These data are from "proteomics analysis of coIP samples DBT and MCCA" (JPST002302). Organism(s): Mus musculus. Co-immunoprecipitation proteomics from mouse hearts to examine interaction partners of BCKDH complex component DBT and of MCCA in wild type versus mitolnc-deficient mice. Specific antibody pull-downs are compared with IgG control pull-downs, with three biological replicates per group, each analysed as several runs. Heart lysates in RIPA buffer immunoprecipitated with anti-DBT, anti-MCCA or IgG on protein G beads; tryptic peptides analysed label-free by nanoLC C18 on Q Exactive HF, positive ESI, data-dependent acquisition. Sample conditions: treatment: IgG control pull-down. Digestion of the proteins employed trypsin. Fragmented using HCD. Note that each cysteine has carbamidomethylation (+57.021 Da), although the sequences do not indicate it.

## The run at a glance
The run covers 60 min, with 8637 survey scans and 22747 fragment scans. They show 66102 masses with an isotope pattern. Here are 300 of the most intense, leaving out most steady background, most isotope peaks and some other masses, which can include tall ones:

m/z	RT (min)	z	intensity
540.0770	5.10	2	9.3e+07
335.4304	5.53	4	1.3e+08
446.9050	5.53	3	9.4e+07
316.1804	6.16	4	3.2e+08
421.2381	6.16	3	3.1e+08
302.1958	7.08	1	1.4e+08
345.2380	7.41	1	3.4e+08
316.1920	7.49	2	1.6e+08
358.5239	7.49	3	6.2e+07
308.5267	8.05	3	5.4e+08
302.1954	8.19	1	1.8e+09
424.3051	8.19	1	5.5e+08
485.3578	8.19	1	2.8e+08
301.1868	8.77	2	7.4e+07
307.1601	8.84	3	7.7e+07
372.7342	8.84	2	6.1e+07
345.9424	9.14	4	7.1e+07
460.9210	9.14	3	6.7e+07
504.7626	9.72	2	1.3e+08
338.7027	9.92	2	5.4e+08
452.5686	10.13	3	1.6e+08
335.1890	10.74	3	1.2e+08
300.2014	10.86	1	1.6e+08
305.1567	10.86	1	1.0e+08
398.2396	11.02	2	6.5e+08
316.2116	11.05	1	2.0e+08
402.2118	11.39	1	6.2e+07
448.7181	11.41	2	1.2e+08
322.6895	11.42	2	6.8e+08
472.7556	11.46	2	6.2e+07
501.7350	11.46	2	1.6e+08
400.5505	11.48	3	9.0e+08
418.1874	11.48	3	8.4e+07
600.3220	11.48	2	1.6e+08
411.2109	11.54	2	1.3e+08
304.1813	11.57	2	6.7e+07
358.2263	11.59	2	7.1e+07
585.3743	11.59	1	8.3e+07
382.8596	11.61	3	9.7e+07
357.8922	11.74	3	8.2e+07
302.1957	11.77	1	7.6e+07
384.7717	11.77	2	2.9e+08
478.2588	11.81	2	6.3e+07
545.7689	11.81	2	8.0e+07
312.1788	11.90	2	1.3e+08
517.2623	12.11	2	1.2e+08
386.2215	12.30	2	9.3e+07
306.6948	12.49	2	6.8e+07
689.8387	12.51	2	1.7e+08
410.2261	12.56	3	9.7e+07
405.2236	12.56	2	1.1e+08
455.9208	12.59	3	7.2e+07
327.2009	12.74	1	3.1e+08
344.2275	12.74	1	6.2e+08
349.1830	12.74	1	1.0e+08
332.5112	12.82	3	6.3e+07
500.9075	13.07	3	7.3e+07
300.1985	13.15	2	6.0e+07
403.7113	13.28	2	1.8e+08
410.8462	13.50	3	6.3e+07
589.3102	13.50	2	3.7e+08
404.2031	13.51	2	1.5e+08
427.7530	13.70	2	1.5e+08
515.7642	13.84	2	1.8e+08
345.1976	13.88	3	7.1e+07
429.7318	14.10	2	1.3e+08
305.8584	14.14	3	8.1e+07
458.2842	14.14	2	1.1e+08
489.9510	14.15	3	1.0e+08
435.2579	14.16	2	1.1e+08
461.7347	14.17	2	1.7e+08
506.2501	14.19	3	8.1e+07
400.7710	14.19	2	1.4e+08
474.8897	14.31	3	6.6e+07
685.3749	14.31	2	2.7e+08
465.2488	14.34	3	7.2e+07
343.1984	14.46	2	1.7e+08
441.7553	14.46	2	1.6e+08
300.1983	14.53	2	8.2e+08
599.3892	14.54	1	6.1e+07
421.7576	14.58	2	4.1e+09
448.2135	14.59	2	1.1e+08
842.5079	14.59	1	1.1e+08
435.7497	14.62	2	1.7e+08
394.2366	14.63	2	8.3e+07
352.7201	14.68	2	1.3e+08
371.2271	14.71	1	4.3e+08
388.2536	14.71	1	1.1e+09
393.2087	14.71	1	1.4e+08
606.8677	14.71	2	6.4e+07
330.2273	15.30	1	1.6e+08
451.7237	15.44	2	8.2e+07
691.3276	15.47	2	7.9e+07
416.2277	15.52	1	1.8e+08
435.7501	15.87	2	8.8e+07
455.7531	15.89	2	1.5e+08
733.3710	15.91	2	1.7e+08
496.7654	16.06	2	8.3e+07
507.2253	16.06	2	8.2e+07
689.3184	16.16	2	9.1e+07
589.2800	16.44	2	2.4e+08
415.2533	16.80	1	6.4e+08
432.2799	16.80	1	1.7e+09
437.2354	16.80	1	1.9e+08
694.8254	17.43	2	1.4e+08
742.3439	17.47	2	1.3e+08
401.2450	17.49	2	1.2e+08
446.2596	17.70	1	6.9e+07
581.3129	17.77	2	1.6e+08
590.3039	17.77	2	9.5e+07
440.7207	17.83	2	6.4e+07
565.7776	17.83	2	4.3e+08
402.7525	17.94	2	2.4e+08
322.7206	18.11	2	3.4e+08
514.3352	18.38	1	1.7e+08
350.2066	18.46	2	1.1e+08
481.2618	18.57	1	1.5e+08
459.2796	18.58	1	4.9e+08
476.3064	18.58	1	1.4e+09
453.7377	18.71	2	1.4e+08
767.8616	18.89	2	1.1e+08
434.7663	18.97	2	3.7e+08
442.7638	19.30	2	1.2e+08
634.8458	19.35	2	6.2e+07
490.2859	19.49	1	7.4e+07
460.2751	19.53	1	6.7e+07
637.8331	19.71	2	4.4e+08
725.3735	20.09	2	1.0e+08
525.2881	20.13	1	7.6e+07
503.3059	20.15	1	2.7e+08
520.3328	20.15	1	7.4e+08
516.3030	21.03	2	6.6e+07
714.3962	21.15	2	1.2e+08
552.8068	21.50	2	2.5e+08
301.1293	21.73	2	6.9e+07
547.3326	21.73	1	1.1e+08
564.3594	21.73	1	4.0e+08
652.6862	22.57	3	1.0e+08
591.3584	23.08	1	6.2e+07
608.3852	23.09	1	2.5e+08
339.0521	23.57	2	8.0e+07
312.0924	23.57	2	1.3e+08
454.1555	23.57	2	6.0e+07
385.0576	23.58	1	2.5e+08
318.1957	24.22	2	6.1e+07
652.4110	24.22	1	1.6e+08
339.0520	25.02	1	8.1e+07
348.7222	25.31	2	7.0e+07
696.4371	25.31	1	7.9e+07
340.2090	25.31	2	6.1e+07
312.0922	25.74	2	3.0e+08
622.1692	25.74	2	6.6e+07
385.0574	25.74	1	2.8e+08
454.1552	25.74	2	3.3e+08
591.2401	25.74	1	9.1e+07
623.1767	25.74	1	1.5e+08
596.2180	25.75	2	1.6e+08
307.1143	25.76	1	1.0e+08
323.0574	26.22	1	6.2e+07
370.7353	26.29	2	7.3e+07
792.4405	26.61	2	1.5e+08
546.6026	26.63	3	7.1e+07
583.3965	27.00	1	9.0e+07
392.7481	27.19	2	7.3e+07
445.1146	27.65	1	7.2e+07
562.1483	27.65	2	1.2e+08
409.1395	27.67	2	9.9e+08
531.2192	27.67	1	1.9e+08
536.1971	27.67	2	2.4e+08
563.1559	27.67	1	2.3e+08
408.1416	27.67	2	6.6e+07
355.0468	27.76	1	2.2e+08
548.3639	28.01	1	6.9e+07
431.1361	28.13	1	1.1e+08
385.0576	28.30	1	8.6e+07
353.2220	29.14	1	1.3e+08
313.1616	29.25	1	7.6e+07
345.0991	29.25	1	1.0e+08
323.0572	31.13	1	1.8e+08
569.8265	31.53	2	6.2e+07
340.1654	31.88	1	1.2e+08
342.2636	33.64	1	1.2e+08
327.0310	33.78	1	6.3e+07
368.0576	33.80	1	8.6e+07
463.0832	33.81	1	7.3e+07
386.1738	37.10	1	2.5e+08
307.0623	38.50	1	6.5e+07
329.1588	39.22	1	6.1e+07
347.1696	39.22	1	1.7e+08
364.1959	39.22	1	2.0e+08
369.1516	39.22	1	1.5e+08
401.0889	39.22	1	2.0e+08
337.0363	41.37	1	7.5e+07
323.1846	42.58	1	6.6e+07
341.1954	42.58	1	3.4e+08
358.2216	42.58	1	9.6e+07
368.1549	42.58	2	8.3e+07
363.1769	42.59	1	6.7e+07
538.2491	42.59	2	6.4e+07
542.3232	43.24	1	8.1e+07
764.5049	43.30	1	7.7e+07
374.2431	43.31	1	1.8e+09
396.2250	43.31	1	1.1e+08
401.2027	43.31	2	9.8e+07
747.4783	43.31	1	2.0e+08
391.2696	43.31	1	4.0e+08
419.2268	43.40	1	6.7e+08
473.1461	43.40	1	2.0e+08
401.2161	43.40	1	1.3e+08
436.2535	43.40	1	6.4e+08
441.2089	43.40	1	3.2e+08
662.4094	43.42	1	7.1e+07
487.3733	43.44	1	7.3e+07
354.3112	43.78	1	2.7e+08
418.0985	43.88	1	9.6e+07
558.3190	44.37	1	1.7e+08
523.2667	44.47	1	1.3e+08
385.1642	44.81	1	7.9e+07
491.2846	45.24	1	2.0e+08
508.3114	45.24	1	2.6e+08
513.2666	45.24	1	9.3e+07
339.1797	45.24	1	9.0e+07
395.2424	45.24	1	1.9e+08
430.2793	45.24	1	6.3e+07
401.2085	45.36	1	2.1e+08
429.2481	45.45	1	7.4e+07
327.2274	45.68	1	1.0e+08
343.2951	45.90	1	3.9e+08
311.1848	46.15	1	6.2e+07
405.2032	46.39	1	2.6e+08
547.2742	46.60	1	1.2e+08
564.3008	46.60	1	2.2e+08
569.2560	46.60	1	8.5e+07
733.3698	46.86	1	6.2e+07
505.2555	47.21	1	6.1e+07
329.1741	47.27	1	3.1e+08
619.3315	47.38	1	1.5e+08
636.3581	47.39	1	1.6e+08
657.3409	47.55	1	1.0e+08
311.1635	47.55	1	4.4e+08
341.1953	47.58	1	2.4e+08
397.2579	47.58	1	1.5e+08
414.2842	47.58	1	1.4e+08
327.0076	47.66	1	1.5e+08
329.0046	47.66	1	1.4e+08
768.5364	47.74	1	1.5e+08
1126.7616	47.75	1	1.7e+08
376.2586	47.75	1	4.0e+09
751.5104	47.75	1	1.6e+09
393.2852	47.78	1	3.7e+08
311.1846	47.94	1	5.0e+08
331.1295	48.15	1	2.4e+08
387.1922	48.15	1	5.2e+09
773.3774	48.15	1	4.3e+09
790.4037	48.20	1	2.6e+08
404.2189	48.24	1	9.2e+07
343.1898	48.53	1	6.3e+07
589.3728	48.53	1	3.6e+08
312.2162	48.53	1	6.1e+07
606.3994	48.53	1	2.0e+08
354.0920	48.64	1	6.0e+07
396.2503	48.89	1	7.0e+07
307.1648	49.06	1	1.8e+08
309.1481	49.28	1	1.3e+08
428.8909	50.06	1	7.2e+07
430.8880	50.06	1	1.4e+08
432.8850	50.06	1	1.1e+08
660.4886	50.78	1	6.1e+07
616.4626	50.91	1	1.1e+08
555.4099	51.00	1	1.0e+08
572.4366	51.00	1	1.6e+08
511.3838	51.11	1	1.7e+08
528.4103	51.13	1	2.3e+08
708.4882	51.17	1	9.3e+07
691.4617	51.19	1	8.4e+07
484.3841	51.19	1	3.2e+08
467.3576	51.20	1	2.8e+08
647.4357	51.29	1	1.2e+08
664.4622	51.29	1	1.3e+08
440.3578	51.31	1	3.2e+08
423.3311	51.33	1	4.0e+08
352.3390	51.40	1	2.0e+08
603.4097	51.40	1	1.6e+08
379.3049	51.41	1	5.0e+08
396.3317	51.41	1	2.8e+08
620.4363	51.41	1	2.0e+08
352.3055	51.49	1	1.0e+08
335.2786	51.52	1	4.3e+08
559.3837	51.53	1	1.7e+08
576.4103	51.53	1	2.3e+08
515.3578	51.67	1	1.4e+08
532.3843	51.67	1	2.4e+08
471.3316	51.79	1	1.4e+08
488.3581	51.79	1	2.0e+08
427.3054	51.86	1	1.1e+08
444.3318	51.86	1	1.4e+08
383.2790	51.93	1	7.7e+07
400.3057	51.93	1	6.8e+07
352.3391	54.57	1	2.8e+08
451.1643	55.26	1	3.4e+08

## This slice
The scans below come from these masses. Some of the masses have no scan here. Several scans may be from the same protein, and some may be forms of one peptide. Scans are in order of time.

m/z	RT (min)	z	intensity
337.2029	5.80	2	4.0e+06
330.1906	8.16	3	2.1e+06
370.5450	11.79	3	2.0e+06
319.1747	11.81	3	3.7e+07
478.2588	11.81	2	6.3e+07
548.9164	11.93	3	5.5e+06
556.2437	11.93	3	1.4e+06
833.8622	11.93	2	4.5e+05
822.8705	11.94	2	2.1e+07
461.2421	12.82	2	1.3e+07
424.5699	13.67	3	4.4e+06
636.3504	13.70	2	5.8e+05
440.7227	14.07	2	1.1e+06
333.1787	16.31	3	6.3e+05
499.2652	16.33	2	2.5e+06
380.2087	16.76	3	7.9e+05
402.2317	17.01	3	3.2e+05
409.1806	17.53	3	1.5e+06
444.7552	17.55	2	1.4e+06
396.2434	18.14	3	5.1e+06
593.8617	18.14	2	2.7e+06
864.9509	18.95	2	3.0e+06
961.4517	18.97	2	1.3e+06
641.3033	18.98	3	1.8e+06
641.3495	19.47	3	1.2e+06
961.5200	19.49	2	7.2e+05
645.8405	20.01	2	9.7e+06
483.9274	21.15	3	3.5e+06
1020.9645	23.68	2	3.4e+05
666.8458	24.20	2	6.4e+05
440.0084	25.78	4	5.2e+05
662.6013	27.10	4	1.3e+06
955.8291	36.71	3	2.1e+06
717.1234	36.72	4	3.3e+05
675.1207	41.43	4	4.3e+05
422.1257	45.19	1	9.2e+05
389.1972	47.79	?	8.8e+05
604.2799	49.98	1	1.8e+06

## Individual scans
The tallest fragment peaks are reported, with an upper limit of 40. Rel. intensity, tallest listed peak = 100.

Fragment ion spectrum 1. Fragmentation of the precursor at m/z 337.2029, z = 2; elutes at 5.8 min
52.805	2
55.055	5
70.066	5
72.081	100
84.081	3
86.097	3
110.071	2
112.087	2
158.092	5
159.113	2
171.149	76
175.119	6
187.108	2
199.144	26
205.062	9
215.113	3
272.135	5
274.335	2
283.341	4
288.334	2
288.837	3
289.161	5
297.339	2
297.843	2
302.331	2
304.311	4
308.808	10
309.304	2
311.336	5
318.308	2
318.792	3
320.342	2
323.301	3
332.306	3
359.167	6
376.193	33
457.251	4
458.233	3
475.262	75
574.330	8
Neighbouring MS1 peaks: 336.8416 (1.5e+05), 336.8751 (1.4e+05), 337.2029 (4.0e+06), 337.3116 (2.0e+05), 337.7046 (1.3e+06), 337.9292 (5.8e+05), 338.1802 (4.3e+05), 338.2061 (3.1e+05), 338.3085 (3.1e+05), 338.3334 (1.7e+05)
Possible peptides:
* VVVSGGR 99%
Peak assignments: 175.12 is y1 | 289.16 is y3 | 376.19 is y4 | 475.26 is y5 | 574.33 is y6 | 199.14 is b2 | 158.09 is y1-NH3 | 215.11 is y2-NH3 | 272.14 is y3-NH3 | 359.17 is y4-NH3 | 457.25 is y5-H2O | 458.23 is y5-NH3 | 171.15 is a2 | 159.11 is internal-VS-CO | 187.11 is internal-VS | 72.08 is immonium V | 112.09 is immonium R-NH3

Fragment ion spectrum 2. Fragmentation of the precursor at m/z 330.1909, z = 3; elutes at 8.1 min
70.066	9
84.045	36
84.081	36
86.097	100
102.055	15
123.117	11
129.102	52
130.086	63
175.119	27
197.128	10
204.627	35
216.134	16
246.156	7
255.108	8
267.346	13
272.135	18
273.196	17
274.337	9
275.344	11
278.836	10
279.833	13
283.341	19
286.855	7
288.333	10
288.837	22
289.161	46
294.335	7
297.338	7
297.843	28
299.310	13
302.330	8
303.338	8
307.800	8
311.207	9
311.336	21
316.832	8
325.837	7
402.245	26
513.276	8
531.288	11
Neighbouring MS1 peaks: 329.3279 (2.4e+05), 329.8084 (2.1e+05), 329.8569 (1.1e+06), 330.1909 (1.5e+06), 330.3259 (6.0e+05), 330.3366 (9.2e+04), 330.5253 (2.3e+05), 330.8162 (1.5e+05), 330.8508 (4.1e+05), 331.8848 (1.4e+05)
Possible peptides:
* SKLQELNR as its M+1 isotope 99%
Peak assignments: 175.12 is y1 | 289.16 is y2 | 402.25 is y3 | 531.29 is y4 | 216.13 is b2 | 272.14 is y2-NH3 | 513.28 is y4-H2O | 311.21 is b3-H2O | 84.05 is immonium E-H2O | 84.08 is immonium K-NH3 | 86.10 is immonium L/I | 102.06 is immonium E

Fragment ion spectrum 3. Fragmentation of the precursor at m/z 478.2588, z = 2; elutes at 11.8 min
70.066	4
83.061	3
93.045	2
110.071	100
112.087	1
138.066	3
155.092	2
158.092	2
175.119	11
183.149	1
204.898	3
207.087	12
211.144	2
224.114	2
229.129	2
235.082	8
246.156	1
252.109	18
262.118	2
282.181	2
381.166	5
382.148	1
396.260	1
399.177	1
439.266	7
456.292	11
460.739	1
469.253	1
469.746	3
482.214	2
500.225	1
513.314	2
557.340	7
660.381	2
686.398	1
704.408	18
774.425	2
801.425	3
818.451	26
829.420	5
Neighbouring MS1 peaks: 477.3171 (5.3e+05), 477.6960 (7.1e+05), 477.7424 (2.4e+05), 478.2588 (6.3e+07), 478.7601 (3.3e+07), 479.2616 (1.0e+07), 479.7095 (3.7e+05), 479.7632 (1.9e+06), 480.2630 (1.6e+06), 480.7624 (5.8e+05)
Possible peptides:
* HNFTPLAR 99%
Peak assignments: 175.12 is y1 | 246.16 is y2 | 456.29 is y4 | 557.34 is y5 | 704.41 is y6 | 818.45 is y7 | 252.11 is b2 | 399.18 is b3 | 500.23 is b4 | 158.09 is y1-NH3 | 229.13 is y2-NH3 | 439.27 is y4-NH3 | 686.40 is y6-H2O | 801.43 is y7-NH3 | 235.08 is b2-NH3 | 381.17 is b3-H2O | 382.15 is b3-NH3 | 482.21 is b4-H2O | 224.11 is a2 | 469.25 is parent-H2O++ | 469.75 is parent-NH3++ | 183.15 is internal-PL-CO | 211.14 is internal-PL | 262.12 is internal-NF | 282.18 is internal-PLA | 70.07 is immonium P | 110.07 is immonium H | 112.09 is immonium R-NH3

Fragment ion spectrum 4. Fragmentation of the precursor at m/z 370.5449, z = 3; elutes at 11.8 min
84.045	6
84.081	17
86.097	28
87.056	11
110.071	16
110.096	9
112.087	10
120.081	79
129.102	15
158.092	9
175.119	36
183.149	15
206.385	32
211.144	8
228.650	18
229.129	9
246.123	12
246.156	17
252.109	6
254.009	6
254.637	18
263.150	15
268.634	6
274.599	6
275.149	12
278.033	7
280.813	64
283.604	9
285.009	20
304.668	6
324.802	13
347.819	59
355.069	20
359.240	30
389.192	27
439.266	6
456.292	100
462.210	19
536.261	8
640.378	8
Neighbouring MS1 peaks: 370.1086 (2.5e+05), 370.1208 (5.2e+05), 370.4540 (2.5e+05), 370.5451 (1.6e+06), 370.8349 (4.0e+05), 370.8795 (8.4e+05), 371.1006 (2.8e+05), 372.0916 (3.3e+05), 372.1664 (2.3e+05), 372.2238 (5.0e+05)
Compared with scan 3, this peptide measures about 154.11 Da heavier. The peaks in common include that scan's y1, y2 and y4.
Possible peptides:
* (+26.02)-KHNFTPLAR 75%
* anything else 25%
Peak assignments: 175.12 is y1 | 246.16 is y2 | 359.24 is y3 | 456.29 is y4 | 228.65 is y4++ | 158.09 is y1-NH3 | 229.13 is y2-NH3 | 439.27 is y4-NH3 | 275.15 is b2-NH3 | 389.19 is b3-NH3 | 536.26 is b4-NH3 | 268.63 is b4-NH3++ | 183.15 is internal-PL-CO | 211.14 is internal-PL | 252.11 is internal-HN | 84.08 is immonium K-NH3 | 86.10 is immonium L/I | 87.06 is immonium N | 110.07 is immonium H | 112.09 is immonium R-NH3 | 120.08 is immonium F

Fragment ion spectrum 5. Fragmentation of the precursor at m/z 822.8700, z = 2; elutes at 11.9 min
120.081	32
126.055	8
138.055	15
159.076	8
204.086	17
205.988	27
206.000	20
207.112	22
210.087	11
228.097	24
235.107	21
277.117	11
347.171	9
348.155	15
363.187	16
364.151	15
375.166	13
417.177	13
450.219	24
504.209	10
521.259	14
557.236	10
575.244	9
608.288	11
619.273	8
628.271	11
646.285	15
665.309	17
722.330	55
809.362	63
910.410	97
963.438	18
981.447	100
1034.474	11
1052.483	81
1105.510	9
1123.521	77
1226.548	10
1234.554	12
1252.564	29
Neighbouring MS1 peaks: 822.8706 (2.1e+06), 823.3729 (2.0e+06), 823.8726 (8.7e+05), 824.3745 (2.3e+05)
Possible peptides:
* GTSFEAAATSGGSASSEK 99%
Peak assignments: 363.19 is y3 | 450.22 is y4 | 521.26 is y5 | 608.29 is y6 | 665.31 is y7 | 722.33 is y8 | 809.36 is y9 | 910.41 is y10 | 981.45 is y11 | 1052.48 is y12 | 1123.52 is y13 | 1252.56 is y14 | 159.08 is b2 | 963.44 is y11-H2O | 1034.47 is y12-H2O | 1105.51 is y13-H2O | 1234.55 is y14-H2O | 228.10 is b3-H2O | 375.17 is b4-H2O | 504.21 is b5-H2O | 575.24 is b6-H2O | 646.29 is b7-H2O | 207.11 is internal-SF-CO | 235.11 is internal-SF | 277.12 is internal-FE | 348.16 is internal-FEA | 364.15 is internal-SFE | 120.08 is immonium F

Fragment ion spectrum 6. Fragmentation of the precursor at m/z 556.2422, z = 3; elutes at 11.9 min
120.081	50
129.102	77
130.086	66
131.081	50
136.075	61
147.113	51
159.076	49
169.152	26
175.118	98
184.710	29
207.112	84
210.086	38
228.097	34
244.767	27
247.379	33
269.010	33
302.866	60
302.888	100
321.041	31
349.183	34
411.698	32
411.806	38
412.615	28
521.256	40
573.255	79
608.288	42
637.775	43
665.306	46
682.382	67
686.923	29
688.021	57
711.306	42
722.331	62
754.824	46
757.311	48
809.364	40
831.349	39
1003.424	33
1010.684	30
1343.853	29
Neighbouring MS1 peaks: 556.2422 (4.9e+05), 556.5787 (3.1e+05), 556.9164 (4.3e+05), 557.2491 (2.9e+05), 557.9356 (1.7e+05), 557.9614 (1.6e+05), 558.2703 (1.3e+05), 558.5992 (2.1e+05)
Possible peptides: none found

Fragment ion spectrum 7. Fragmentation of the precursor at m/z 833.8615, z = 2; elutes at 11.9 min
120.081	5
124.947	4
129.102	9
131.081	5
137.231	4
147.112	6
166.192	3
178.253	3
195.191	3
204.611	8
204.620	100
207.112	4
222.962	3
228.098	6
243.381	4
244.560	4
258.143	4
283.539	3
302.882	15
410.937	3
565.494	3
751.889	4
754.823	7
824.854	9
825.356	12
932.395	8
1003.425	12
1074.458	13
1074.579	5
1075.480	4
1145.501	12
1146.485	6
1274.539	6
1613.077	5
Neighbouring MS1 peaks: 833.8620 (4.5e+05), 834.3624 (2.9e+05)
Possible peptides:
* GTSFEAAATSGGSASSEK with a sodium ion in place of a proton (+21.982 Da); the site is not settled 40%
* anything else 60%
Peak assignments: 147.11 is y1 | 932.40 is y10 | 1003.43 is y11 | 1074.46 is y12 | 1145.50 is y13 | 1274.54 is y14 | 754.82 is y16++ | 129.10 is y1-H2O | 228.10 is b3-H2O | 131.08 is a2 | 824.85 is parent-H2O++ | 120.08 is immonium F | 825.36 is parent-H2O++ M+1

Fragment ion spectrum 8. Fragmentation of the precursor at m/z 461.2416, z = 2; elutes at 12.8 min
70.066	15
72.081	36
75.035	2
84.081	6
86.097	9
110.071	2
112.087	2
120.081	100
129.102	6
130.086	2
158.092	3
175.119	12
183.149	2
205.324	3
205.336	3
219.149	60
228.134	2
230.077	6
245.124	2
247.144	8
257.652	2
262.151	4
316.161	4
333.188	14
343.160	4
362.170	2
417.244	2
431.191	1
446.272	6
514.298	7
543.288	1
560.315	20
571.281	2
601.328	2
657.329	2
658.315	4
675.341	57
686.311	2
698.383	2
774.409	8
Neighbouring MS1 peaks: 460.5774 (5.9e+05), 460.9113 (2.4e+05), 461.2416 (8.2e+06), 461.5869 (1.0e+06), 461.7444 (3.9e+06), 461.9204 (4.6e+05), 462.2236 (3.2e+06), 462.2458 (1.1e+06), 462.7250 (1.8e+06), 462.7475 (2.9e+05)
Possible peptides:
* FVDNIASR 99%
Peak assignments: 175.12 is y1 | 262.15 is y2 | 333.19 is y3 | 446.27 is y4 | 560.32 is y5 | 675.34 is y6 | 774.41 is y7 | 247.14 is b2 | 362.17 is b3 | 158.09 is y1-NH3 | 245.12 is y2-NH3 | 316.16 is y3-NH3 | 543.29 is y5-NH3 | 657.33 is y6-H2O | 658.32 is y6-NH3 | 571.28 is b5-H2O | 219.15 is a2 | 228.13 is internal-NI | 230.08 is internal-DN | 343.16 is internal-DNI | 72.08 is immonium V | 86.10 is immonium L/I | 112.09 is immonium R-NH3 | 120.08 is immonium F

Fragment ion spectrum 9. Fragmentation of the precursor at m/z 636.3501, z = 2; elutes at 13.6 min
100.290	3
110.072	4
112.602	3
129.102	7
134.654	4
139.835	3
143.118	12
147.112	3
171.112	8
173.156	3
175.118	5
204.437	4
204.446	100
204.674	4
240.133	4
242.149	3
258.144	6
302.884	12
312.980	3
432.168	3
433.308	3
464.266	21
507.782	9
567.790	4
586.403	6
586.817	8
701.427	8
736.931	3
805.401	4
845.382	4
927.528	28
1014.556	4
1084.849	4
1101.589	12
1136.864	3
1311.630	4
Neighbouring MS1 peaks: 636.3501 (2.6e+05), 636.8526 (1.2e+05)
Possible peptides:
* VASSPEDLKLGR 99%
Peak assignments: 175.12 is y1 | 586.40 is y5 | 701.43 is y6 | 927.53 is y8 | 464.27 is y8++ | 1014.56 is y9 | 507.78 is y9++ | 1101.59 is y10 | 586.82 is y11++ | 171.11 is b2 | 258.14 is b3 | 240.13 is b3-H2O | 143.12 is a2

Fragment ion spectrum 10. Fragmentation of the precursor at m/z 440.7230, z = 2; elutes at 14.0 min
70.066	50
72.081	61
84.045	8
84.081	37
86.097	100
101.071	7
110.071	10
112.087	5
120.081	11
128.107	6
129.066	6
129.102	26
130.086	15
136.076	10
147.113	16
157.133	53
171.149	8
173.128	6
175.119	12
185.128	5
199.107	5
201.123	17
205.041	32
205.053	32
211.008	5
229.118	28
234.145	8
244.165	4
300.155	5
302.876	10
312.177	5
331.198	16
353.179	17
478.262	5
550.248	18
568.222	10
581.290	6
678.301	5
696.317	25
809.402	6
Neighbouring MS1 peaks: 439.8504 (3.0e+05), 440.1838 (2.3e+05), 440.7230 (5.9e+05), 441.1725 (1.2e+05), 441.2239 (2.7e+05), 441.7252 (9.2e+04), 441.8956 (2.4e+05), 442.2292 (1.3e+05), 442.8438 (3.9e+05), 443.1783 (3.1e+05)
Possible peptides:
* ALDLDPSK, carrying a sodium ion in place of a proton (+21.982 Da) at an undetermined site 90%
Peak assignments: 147.11 is y1 | 234.15 is y2 | 331.20 is y3 | 581.29 is y5 | 696.32 is y6 | 809.40 is y7 | 185.13 is b2 | 300.16 is b3 | 550.25 is b5 | 129.10 is y1-H2O | 130.09 is y1-NH3 | 678.30 is y6-H2O | 157.13 is a2 | 201.12 is internal-LD-CO | 229.12 is internal-LD | 70.07 is immonium P | 84.08 is immonium K-NH3 | 86.10 is immonium L/I

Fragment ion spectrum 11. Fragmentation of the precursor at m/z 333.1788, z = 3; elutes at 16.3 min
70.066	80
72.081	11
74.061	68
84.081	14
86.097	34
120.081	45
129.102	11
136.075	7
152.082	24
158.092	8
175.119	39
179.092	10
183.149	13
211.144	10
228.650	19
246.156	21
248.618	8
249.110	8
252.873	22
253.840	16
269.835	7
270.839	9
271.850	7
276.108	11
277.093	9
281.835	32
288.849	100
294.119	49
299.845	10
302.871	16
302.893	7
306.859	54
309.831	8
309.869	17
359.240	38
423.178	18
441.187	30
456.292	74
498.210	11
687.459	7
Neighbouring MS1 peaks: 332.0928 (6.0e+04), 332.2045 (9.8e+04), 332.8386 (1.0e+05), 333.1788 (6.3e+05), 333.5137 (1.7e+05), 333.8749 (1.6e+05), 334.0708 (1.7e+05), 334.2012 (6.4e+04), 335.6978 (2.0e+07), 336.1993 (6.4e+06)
Against scan 3, the neutral mass is about 42.01 Da heavier. The peaks in common include scan 3's y1, y2 and y4. Moved by the same mass: scan 3's b2 to 294.12, b3 to 441.19.
Possible peptides:
* (+42.01)-HNFTPLAR 85%
* anything else 15%
Peak assignments: 175.12 is y1 | 246.16 is y2 | 359.24 is y3 | 456.29 is y4 | 228.65 is y4++ | 294.12 is b2 | 441.19 is b3 | 158.09 is y1-NH3 | 276.11 is b2-H2O | 277.09 is b2-NH3 | 423.18 is b3-H2O | 152.08 is a1 | 183.15 is internal-PL-CO | 211.14 is internal-PL | 70.07 is immonium P | 74.06 is immonium T | 86.10 is immonium L/I | 120.08 is immonium F

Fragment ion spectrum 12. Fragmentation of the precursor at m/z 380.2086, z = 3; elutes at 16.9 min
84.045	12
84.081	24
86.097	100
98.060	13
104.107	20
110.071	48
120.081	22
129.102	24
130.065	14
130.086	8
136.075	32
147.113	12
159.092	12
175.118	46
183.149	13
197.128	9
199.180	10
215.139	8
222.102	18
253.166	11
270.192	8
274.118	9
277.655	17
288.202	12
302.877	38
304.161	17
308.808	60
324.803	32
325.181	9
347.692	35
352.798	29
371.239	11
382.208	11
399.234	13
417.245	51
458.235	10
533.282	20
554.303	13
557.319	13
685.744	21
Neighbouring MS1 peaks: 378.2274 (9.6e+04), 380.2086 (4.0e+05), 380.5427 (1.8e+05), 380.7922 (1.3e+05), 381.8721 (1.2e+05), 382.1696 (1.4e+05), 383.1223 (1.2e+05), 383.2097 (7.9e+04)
Possible peptides:
* LREWHLER 99%
Peak assignments: 175.12 is y1 | 304.16 is y2 | 417.25 is y3 | 554.30 is y4 | 277.66 is y4++ | 270.19 is b2 | 399.23 is b3 | 253.17 is b2-NH3 | 382.21 is b3-NH3 | 371.24 is a3 | 84.05 is immonium E-H2O | 86.10 is immonium L/I | 110.07 is immonium H | 159.09 is immonium W

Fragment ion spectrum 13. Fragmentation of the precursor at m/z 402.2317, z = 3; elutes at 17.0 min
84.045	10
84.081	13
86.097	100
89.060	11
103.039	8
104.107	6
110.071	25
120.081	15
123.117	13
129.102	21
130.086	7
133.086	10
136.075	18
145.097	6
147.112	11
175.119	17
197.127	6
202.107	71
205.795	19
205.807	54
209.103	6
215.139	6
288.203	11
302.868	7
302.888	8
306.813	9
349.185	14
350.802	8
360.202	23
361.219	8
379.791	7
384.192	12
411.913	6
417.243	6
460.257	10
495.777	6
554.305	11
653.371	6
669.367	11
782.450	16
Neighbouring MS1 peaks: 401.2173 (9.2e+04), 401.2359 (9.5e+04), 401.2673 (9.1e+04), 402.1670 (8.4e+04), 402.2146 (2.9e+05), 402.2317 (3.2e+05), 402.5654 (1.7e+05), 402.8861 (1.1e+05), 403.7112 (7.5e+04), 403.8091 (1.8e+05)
Possible peptides:
* ITAHLVH(+15.99)ELR 25%
* ITAH(+15.99)LVHELR 15%
* anything else 60%
The fragments leave the site open.
Peak assignments (top candidate): 175.12 is y1 | 288.20 is y2 | 417.24 is y3 | 669.37 is y5 | 782.45 is y6 | 460.26 is y7++ | 495.78 is y8++ | 215.14 is b2 | 197.13 is b2-H2O | 84.05 is immonium E-H2O | 86.10 is immonium L/I | 110.07 is immonium H

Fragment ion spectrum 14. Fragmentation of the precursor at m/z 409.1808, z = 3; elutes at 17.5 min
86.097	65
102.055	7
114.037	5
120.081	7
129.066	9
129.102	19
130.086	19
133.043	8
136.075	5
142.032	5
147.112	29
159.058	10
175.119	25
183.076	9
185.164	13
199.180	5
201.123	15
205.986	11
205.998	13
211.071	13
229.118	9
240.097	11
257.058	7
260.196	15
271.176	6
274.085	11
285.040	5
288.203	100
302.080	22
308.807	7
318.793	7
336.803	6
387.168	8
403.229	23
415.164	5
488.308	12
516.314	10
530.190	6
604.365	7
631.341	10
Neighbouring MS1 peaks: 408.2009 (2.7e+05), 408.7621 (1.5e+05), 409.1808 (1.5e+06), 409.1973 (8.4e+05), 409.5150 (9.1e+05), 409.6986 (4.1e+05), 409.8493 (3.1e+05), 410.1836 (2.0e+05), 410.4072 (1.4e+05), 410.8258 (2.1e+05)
Possible peptides:
* EQAAEGVDLIK with an iron(III) ion in place of three protons (+52.911 Da); the site is not settled 40%
* anything else 60%
Peak assignments: 147.11 is y1 | 260.20 is y2 | 488.31 is y4 | 129.10 is y1-H2O | 130.09 is y1-NH3 | 86.10 is immonium L/I | 102.06 is immonium E

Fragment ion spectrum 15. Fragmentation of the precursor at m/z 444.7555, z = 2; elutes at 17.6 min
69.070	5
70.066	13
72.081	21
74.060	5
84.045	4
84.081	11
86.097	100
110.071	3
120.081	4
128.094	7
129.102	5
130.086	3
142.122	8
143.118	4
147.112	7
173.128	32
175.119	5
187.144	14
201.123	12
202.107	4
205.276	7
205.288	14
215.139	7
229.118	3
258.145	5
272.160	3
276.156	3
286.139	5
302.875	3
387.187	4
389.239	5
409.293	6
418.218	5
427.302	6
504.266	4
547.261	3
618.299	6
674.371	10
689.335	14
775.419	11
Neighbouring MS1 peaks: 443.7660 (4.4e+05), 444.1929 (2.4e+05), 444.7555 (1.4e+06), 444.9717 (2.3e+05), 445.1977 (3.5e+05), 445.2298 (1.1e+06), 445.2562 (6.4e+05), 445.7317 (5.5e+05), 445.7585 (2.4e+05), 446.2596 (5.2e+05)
Possible peptides:
* ITGLDLQ(+0.98)K 99%
Peak assignments: 147.11 is y1 | 276.16 is y2 | 389.24 is y3 | 504.27 is y4 | 674.37 is y6 | 775.42 is y7 | 215.14 is b2 | 272.16 is b3 | 129.10 is y1-H2O | 130.09 is y1-NH3 | 258.15 is y2-H2O | 187.14 is a2 | 201.12 is internal-LD-CO | 229.12 is internal-LD | 286.14 is internal-GLD | 387.19 is internal-TGLD | 74.06 is immonium T | 84.08 is immonium K-NH3 | 86.10 is immonium L/I

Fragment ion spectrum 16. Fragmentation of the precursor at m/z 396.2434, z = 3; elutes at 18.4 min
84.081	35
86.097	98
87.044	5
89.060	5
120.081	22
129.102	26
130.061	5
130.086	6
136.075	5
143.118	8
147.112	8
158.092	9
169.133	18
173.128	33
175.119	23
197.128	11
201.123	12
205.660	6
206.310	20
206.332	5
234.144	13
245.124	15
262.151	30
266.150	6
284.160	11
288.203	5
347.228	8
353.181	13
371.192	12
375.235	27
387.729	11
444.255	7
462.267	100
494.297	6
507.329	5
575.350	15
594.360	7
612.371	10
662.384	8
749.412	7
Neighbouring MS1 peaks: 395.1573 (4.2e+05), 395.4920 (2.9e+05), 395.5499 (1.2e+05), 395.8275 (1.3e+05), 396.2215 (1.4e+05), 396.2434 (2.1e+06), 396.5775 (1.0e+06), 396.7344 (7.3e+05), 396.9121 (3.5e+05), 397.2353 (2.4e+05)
Possible peptides:
* KLPVSSLSISR 99%
Peak assignments: 175.12 is y1 | 262.15 is y2 | 375.24 is y3 | 462.27 is y4 | 575.35 is y5 | 662.38 is y6 | 749.41 is y7 | 612.37 is b6 | 158.09 is y1-NH3 | 245.12 is y2-NH3 | 444.26 is y4-H2O | 507.33 is b5-H2O | 594.36 is b6-H2O | 169.13 is internal-PV-CO | 173.13 is internal-SL-CO | 197.13 is internal-PV | 201.12 is internal-SL | 266.15 is internal-PVS-H2O | 284.16 is internal-PVS | 371.19 is internal-PVSS | 84.08 is immonium K-NH3 | 86.10 is immonium L/I

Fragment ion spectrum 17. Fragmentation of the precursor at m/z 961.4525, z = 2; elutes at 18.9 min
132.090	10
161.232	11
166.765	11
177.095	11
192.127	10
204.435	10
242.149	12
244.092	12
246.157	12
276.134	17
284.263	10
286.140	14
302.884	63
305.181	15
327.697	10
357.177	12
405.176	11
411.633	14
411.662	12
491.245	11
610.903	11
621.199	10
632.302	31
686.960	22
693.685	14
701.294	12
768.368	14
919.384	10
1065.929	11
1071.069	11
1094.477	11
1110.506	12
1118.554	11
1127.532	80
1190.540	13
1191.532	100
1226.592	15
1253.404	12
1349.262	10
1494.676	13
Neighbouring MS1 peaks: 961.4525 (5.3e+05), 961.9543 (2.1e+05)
Possible peptides:
* AAVDAGFVPNDM(+15.99)QVGQ(+0.98)TGK 85%
* anything else 15%
Peak assignments: 305.18 is y3 | 491.25 is y5 | 1094.48 is y10 | 1191.53 is y11 | 1494.68 is y14 | 242.15 is b3 | 357.18 is b4 | 632.30 is b7 | 1127.53 is y11-CH4SO | 1226.59 is y12-CH4SO | 244.09 is internal-DAG | 276.13 is internal-AGF | 286.14 is internal-AVD | 701.29 is internal-PNDM(+15.99)QV

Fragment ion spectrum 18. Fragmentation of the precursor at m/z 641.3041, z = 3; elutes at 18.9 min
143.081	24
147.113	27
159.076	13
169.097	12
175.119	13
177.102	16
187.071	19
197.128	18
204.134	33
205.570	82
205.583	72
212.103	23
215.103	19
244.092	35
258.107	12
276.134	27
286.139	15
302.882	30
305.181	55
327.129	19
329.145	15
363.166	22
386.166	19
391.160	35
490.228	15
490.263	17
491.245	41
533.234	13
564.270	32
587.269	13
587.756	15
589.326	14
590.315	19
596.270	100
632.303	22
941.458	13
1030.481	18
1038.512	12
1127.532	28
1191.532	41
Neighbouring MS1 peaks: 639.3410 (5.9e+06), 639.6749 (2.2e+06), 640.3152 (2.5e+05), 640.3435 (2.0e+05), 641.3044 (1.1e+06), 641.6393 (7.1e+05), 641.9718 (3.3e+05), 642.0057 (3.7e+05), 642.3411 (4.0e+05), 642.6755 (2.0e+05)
Same neutral mass as scan 17, in a different charge state and at about the same time. Shared peaks include scan 17's b7, y3, y5 and y11.
Possible peptides:
* AAVDAGFVPNDM(+15.99)QVGQ(+0.98)TGK 60%
* AAVDAGFVPN(+0.98)DM(+15.99)QVGQTGK 20%
* anything else 20%
The fragments leave the site open.
Peak assignments (top candidate): 147.11 is y1 | 204.13 is y2 | 305.18 is y3 | 491.25 is y5 | 590.32 is y6 | 1191.53 is y11 | 596.27 is y11++ | 143.08 is b2 | 632.30 is b7 | 1030.48 is y10-CH4SO | 1127.53 is y11-CH4SO | 564.27 is y11-CH4SO++ | 587.27 is y11-H2O++ | 587.76 is y11-NH3++ | 244.09 is internal-DAG | 276.13 is internal-AGF | 286.14 is internal-AVD | 327.13 is internal-PND | 391.16 is internal-DAGF

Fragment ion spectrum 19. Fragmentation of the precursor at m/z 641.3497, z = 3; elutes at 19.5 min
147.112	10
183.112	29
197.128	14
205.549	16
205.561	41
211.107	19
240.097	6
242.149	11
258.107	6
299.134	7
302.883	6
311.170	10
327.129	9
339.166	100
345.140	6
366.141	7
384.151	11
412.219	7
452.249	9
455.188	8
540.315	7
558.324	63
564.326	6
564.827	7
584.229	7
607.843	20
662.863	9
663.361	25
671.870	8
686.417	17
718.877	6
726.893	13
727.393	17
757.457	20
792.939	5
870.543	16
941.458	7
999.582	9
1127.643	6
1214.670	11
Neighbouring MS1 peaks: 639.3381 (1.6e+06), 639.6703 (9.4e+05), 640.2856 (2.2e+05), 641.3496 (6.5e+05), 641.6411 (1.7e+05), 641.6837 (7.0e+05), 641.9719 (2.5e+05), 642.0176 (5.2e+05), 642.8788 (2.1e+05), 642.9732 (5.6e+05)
Possible peptides:
* (-17.03)-QVQLQQSGAELAKPGASVK 99%
Peak assignments: 147.11 is y1 | 558.32 is y6 | 686.42 is y7 | 757.46 is y8 | 870.54 is y9 | 999.58 is y10 | 1127.64 is y12 | 564.33 is y12++ | 1214.67 is y13 | 607.84 is y13++ | 671.87 is y14++ | 211.11 is b2 | 339.17 is b3 | 452.25 is b4 | 540.32 is y6-H2O | 662.86 is y14-H2O++ | 663.36 is y14-NH3++ | 726.89 is y15-H2O++ | 727.39 is y15-NH3++ | 183.11 is a2 | 311.17 is a3 | 240.10 is internal-GAE-H2O | 242.15 is internal-QL | 258.11 is internal-GAE | 345.14 is internal-SGAE | 412.22 is internal-PGASV | 564.83 is y12++ M+1

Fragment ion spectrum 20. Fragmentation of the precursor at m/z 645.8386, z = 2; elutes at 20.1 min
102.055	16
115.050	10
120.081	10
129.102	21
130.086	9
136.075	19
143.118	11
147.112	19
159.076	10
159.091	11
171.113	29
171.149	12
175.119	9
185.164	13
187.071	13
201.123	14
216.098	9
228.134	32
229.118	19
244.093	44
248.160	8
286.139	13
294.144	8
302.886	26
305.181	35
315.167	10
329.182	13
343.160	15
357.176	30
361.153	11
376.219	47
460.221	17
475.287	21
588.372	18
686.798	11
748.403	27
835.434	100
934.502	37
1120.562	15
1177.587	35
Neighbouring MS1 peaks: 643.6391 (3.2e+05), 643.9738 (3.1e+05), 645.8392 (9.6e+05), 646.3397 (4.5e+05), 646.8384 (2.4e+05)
Possible peptides:
* LGGEVSCLVAGTK 99%
Peak assignments: 147.11 is y1 | 248.16 is y2 | 305.18 is y3 | 376.22 is y4 | 475.29 is y5 | 588.37 is y6 | 748.40 is y7 | 835.43 is y8 | 934.50 is y9 | 1120.56 is y11 | 1177.59 is y12 | 171.11 is b2 | 228.13 is b3 | 357.18 is b4 | 129.10 is y1-H2O | 130.09 is y1-NH3 | 143.12 is a2 | 329.18 is a4 | 115.05 is internal-GG | 159.08 is internal-GT | 187.07 is internal-GE | 201.12 is internal-EV-CO | 229.12 is internal-EV | 244.09 is internal-GGE | 286.14 is internal-GEV | 343.16 is internal-GGEV | 361.15 is internal-SCL | 460.22 is internal-VSCL | 102.06 is immonium E

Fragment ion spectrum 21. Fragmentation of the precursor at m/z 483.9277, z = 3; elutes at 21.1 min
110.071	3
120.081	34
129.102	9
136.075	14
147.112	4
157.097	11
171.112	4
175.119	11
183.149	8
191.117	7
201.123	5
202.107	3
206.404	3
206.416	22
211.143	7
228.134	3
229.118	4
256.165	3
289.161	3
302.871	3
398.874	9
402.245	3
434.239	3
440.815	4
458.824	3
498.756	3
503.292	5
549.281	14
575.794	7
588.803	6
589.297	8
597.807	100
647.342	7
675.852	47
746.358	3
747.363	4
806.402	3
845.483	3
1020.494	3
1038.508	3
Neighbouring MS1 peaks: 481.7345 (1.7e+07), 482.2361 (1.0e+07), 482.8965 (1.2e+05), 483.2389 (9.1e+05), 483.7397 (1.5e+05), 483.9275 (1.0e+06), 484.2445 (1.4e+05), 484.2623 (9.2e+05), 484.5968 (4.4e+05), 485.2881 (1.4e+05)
Possible peptides:
* VGVPTETGALTLNR, carrying a sodium ion in place of a proton (+21.982 Da) at an undetermined site 90%
Peak assignments: 175.12 is y1 | 289.16 is y2 | 402.25 is y3 | 503.29 is y4 | 845.48 is y8 | 498.76 is y9++ | 549.28 is y10++ | 597.81 is y11++ | 398.87 is y11+++ | 647.34 is y12++ | 675.85 is y13++ | 157.10 is b2 | 256.17 is b3 | 588.80 is y11-H2O++ | 589.30 is y11-NH3++ | 129.10 is a2 | 228.13 is internal-LN

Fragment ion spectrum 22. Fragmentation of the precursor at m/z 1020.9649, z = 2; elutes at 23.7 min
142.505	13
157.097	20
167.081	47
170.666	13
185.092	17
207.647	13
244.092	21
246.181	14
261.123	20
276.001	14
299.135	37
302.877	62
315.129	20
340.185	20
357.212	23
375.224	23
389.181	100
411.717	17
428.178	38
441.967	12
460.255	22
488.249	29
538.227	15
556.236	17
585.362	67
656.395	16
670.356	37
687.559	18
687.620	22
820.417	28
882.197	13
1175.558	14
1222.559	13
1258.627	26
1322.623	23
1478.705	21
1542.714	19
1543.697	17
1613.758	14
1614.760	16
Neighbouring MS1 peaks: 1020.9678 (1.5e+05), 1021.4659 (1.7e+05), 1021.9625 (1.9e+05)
Possible peptides:
* (+42.01)-AANEAGYFNEEM(+15.99)APIEVK 85%
* anything else 15%
Peak assignments: 246.18 is y2 | 375.22 is y3 | 585.36 is y5 | 656.40 is y6 | 1175.56 is y10 | 1322.62 is y11 | 1542.71 is y13 | 1613.76 is y14 | 185.09 is b2 | 299.14 is b3 | 428.18 is b4 | 556.24 is b6 | 357.21 is y3-H2O | 1258.63 is y11-CH4SO | 167.08 is b2-H2O | 538.23 is b6-H2O | 157.10 is a2 | 244.09 is internal-NE | 315.13 is internal-ANE | 340.19 is internal-PIE | 1614.76 is y14 M+1

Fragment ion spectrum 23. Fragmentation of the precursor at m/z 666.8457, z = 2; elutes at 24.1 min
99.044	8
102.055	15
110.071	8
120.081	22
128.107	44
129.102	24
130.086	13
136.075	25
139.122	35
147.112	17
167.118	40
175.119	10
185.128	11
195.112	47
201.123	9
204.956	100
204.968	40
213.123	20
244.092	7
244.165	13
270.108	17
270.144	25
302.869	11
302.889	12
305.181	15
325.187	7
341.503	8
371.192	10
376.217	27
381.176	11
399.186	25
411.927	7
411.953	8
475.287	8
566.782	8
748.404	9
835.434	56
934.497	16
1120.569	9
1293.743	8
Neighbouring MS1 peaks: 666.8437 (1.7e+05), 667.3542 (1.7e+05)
Compared with scan 20, the neutral mass is about 42.01 Da heavier. The peaks in common include that scan's y1, y3, y4, y5, y7, y8, y9 and y11. Shifted by that mass: scan 20's b2 to 213.12, b3 to 270.14, b4 to 399.19.
Possible peptides:
* (+42.01)-LGGEVSCLVAGTK 75%
* anything else 25%
Peak assignments: 147.11 is y1 | 305.18 is y3 | 376.22 is y4 | 475.29 is y5 | 748.40 is y7 | 835.43 is y8 | 934.50 is y9 | 1120.57 is y11 | 213.12 is b2 | 270.14 is b3 | 399.19 is b4 | 129.10 is y1-H2O | 130.09 is y1-NH3 | 195.11 is b2-H2O | 381.18 is b4-H2O | 128.11 is a1 | 185.13 is a2 | 371.19 is a4 | 244.09 is internal-GGE | 102.06 is immonium E

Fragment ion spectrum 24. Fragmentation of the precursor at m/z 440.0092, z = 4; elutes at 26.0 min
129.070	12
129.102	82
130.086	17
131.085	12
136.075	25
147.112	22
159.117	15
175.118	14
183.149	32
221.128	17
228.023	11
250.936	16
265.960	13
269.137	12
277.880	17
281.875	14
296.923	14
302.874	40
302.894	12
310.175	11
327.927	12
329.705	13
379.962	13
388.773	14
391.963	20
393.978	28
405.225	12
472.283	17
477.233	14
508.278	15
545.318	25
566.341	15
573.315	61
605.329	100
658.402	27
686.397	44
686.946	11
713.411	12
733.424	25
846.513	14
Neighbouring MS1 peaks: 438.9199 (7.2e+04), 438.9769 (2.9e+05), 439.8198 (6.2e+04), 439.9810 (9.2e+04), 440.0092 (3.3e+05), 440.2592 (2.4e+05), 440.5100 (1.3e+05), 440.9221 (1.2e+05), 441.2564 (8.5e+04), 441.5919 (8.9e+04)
Possible peptides:
* TFRPAIQPLKPPTYK 99%
Peak assignments: 147.11 is y1 | 310.18 is y2 | 508.28 is y4 | 605.33 is y5 | 733.42 is y6 | 846.51 is y7 | 472.28 is y8++ | 405.23 is b3 | 573.32 is b5 | 686.40 is b6 | 129.10 is y1-H2O | 130.09 is y1-NH3 | 221.13 is a2 | 545.32 is a5 | 658.40 is a6 | 136.08 is immonium Y

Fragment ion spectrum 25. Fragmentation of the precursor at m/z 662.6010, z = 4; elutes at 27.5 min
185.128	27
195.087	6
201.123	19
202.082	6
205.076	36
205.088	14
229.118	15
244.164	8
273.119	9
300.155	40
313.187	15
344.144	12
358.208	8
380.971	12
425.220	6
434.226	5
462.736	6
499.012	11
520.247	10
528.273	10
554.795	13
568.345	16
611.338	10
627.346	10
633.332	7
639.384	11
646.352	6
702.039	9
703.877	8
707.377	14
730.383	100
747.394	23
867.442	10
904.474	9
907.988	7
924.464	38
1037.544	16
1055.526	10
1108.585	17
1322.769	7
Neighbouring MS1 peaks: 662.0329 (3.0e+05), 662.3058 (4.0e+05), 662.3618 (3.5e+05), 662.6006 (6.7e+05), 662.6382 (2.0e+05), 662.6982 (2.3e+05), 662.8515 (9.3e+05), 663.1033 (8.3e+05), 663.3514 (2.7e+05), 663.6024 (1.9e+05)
Possible peptides:
* ALDLDPSKTNVSGGAIALGHPLGGSGSR 99%
Peak assignments: 520.25 is y6 | 633.33 is y7 | 730.38 is y8 | 867.44 is y9 | 434.23 is y9++ | 924.46 is y10 | 462.74 is y10++ | 1037.54 is y11 | 1108.59 is y12 | 554.80 is y12++ | 611.34 is y13++ | 703.88 is y16++ | 747.39 is y17++ | 904.47 is y20++ | 707.38 is y23+++ | 185.13 is b2 | 300.16 is b3 | 1055.53 is b10 | 425.22 is y9-H2O++ | 195.09 is internal-GH | 201.12 is internal-LD-CO | 202.08 is internal-SGG | 229.12 is internal-LD | 273.12 is internal-SGGA | 313.19 is internal-PSK | 344.14 is internal-DLD | 627.35 is internal-PSKTNV

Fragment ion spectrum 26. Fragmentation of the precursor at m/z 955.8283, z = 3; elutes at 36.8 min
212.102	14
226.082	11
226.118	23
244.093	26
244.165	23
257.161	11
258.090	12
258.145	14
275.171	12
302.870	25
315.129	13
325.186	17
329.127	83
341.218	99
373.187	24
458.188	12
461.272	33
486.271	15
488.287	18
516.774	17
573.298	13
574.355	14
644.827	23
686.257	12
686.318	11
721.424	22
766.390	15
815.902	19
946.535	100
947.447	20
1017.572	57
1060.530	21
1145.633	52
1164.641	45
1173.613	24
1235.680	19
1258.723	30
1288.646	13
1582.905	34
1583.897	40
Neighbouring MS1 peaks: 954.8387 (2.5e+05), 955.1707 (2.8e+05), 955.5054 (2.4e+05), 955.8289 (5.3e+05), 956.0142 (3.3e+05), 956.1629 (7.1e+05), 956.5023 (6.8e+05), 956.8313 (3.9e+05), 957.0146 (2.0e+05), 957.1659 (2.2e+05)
Possible peptides:
* AGLSLKDM(+15.99)DLIDVNEAFAPQFLSVQK 90%
Peak assignments: 275.17 is y2 | 461.27 is y4 | 574.36 is y5 | 721.42 is y6 | 946.54 is y8 | 1017.57 is y9 | 1164.64 is y10 | 1235.68 is y11 | 947.45 is b9 | 1060.53 is b10 | 1173.61 is b11 | 1288.65 is b12 | 644.83 is b12++ | 815.90 is b15++ | 257.16 is y2-H2O | 258.15 is y2-NH3 | 226.08 is internal-NE-H2O | 226.12 is internal-PQ | 244.09 is internal-NE | 315.13 is internal-NEA | 373.19 is internal-PQF | 458.19 is internal-DVNE | 486.27 is internal-PQFL
Looks chimeric with: CPAPNLLGGPSVFIFPPK (2+, m/z 956.01): 244.17 is y2 | 258.09 is b2 | 329.13 is b3 | 341.22 is y3 | 488.29 is y4 | 766.39 is b7 | 1145.63 is y11 | 1258.72 is y12 | 1582.91 is y15

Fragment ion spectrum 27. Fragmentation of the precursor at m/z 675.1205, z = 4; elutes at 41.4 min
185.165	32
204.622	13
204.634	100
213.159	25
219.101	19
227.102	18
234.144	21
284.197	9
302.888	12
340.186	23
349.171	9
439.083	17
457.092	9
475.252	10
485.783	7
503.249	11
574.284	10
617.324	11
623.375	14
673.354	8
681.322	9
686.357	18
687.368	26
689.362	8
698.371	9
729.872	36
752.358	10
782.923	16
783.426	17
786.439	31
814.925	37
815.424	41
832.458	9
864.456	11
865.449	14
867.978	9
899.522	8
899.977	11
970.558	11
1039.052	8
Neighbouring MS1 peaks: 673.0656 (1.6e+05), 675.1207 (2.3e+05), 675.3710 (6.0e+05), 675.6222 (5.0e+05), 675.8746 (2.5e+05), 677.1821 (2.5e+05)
Possible peptides:
* IVAPELYIAVGISGAIQHLAGM(+15.99)KDSK 99%
Peak assignments: 234.14 is y2 | 349.17 is y3 | 681.32 is y6 | 752.36 is y7 | 865.45 is y8 | 686.36 is y13++ | 729.87 is y14++ | 814.93 is y16++ | 864.46 is y17++ | 899.98 is y18++ | 213.16 is b2 | 284.20 is b3 | 623.38 is b6 | 786.44 is b7 | 899.52 is b8 | 970.56 is b9 | 617.32 is y6-CH4SO | 782.92 is y16-CH4SO++ | 832.46 is y17-CH4SO++ | 867.98 is y18-CH4SO++ | 185.17 is a2 | 227.10 is internal-PE | 340.19 is internal-PEL | 503.25 is internal-PELY | 687.37 is internal-PELYIA | 783.43 is y16-CH4SO++ M+1 | 815.42 is y16++ M+1

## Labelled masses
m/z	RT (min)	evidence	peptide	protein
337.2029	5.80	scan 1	VVVSGGR	Etfa
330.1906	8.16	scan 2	SKLQELNR as its M+1 isotope	Mrps27
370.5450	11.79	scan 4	(+26.02)-KHNFTPLAR (uncertain)	Acaa2, if the peptide is right
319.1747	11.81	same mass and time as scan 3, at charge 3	HNFTPLAR	Acaa2
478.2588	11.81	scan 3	HNFTPLAR	Acaa2
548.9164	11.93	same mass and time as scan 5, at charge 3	GTSFEAAATSGGSASSEK	Etfa
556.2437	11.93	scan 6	no label	-
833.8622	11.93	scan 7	GTSFEAAATSGGSASSEK plus a sodium ion in place of a proton (+21.982 Da), site not determined (only a guess)	Etfa, if the peptide is right
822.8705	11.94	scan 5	GTSFEAAATSGGSASSEK	Etfa
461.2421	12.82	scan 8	FVDNIASR	Mrps27
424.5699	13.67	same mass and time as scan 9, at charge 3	VASSPEDLKLGR	Mrps27
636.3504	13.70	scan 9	VASSPEDLKLGR	Mrps27
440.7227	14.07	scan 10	ALDLDPSK, carrying a sodium ion in place of a proton (+21.982 Da) at an undetermined site	Acaa2
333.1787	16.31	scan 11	(+42.01)-HNFTPLAR	Acaa2
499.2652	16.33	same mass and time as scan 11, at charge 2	(+42.01)-HNFTPLAR	Acaa2
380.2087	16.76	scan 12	LREWHLER	Mrps27
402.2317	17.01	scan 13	ITAHLVH(+15.99)ELR (only a guess)	Acaa2, if the peptide is right
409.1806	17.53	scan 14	EQAAEGVDLIK plus an iron(III) ion in place of three protons (+52.911 Da), site not determined (only a guess)	Mrps22, if the peptide is right
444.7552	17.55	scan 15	ITGLDLQ(+0.98)K	Mrps22
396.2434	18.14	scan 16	KLPVSSLSISR	Mrps27
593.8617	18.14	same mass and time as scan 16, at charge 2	KLPVSSLSISR	Mrps27
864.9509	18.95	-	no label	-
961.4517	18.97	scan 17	AAVDAGFVPNDM(+15.99)QVGQ(+0.98)TGK	Etfa
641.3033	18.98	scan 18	AAVDAGFVPNDM(+15.99)QVGQ(+0.98)TGK (uncertain)	Etfa, if the peptide is right
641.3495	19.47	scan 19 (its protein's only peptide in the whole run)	(-17.03)-QVQLQQSGAELAKPGASVK	Anti-V3 immunglobulin heavy chain (A0A978W7D0) (rests on one peptide)
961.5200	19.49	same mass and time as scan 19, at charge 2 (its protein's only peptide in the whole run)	(-17.03)-QVQLQQSGAELAKPGASVK	Anti-V3 immunglobulin heavy chain (A0A978W7D0) (rests on one peptide)
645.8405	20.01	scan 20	LGGEVSCLVAGTK	Etfa
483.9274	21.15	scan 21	VGVPTETGALTLNR and a sodium ion in place of a proton (+21.982 Da), position not fixed by the fragments	Acaa2
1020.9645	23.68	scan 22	(+42.01)-AANEAGYFNEEM(+15.99)APIEVK	Acaa2
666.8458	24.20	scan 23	(+42.01)-LGGEVSCLVAGTK (uncertain)	Etfa, if the peptide is right
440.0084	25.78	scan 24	TFRPAIQPLKPPTYK	Mrps22
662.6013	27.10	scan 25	ALDLDPSKTNVSGGAIALGHPLGGSGSR	Acaa2
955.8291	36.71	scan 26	AGLSLKDM(+15.99)DLIDVNEAFAPQFLSVQK	Acaa2
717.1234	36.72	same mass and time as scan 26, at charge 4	AGLSLKDM(+15.99)DLIDVNEAFAPQFLSVQK	Acaa2
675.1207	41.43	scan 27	IVAPELYIAVGISGAIQHLAGM(+15.99)KDSK	Etfa
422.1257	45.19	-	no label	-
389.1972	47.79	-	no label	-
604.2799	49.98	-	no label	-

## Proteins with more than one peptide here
- Scans 1, 5, 17, 20 and 27: 5 peptides of Electron transfer flavoprotein subunit alpha, mitochondrial (Etfa, Q99LC5). These scans cover residues 47-59, 170-187, 217-223 and 250-294 of its 333 residues. Scans 7, 18 and 23 may belong here too.
- Scans 2, 8, 9, 12 and 16: 5 peptides of Small ribosomal subunit protein mS27 (Mrps27, Q8BK72). These scans cover residues 64-82, 266-277, 340-347 and 380-387 of its 415 residues.
- Scans 3, 10, 11, 21, 22, 25 and 26: 6 peptides of 3-ketoacyl-CoA thiolase, mitochondrial (Acaa2, Q8BWT1). These scans cover residues 77-90, 192-209, 271-278 and 307-360 of its 397 residues. Scans 4 and 13 may belong here too.
- Scans 15 and 24: 2 peptides of Small ribosomal subunit protein mS22 (Mrps22, Q9CXW2). These scans cover residues 81-103 of its 359 residues. Scan 14 may belong here too.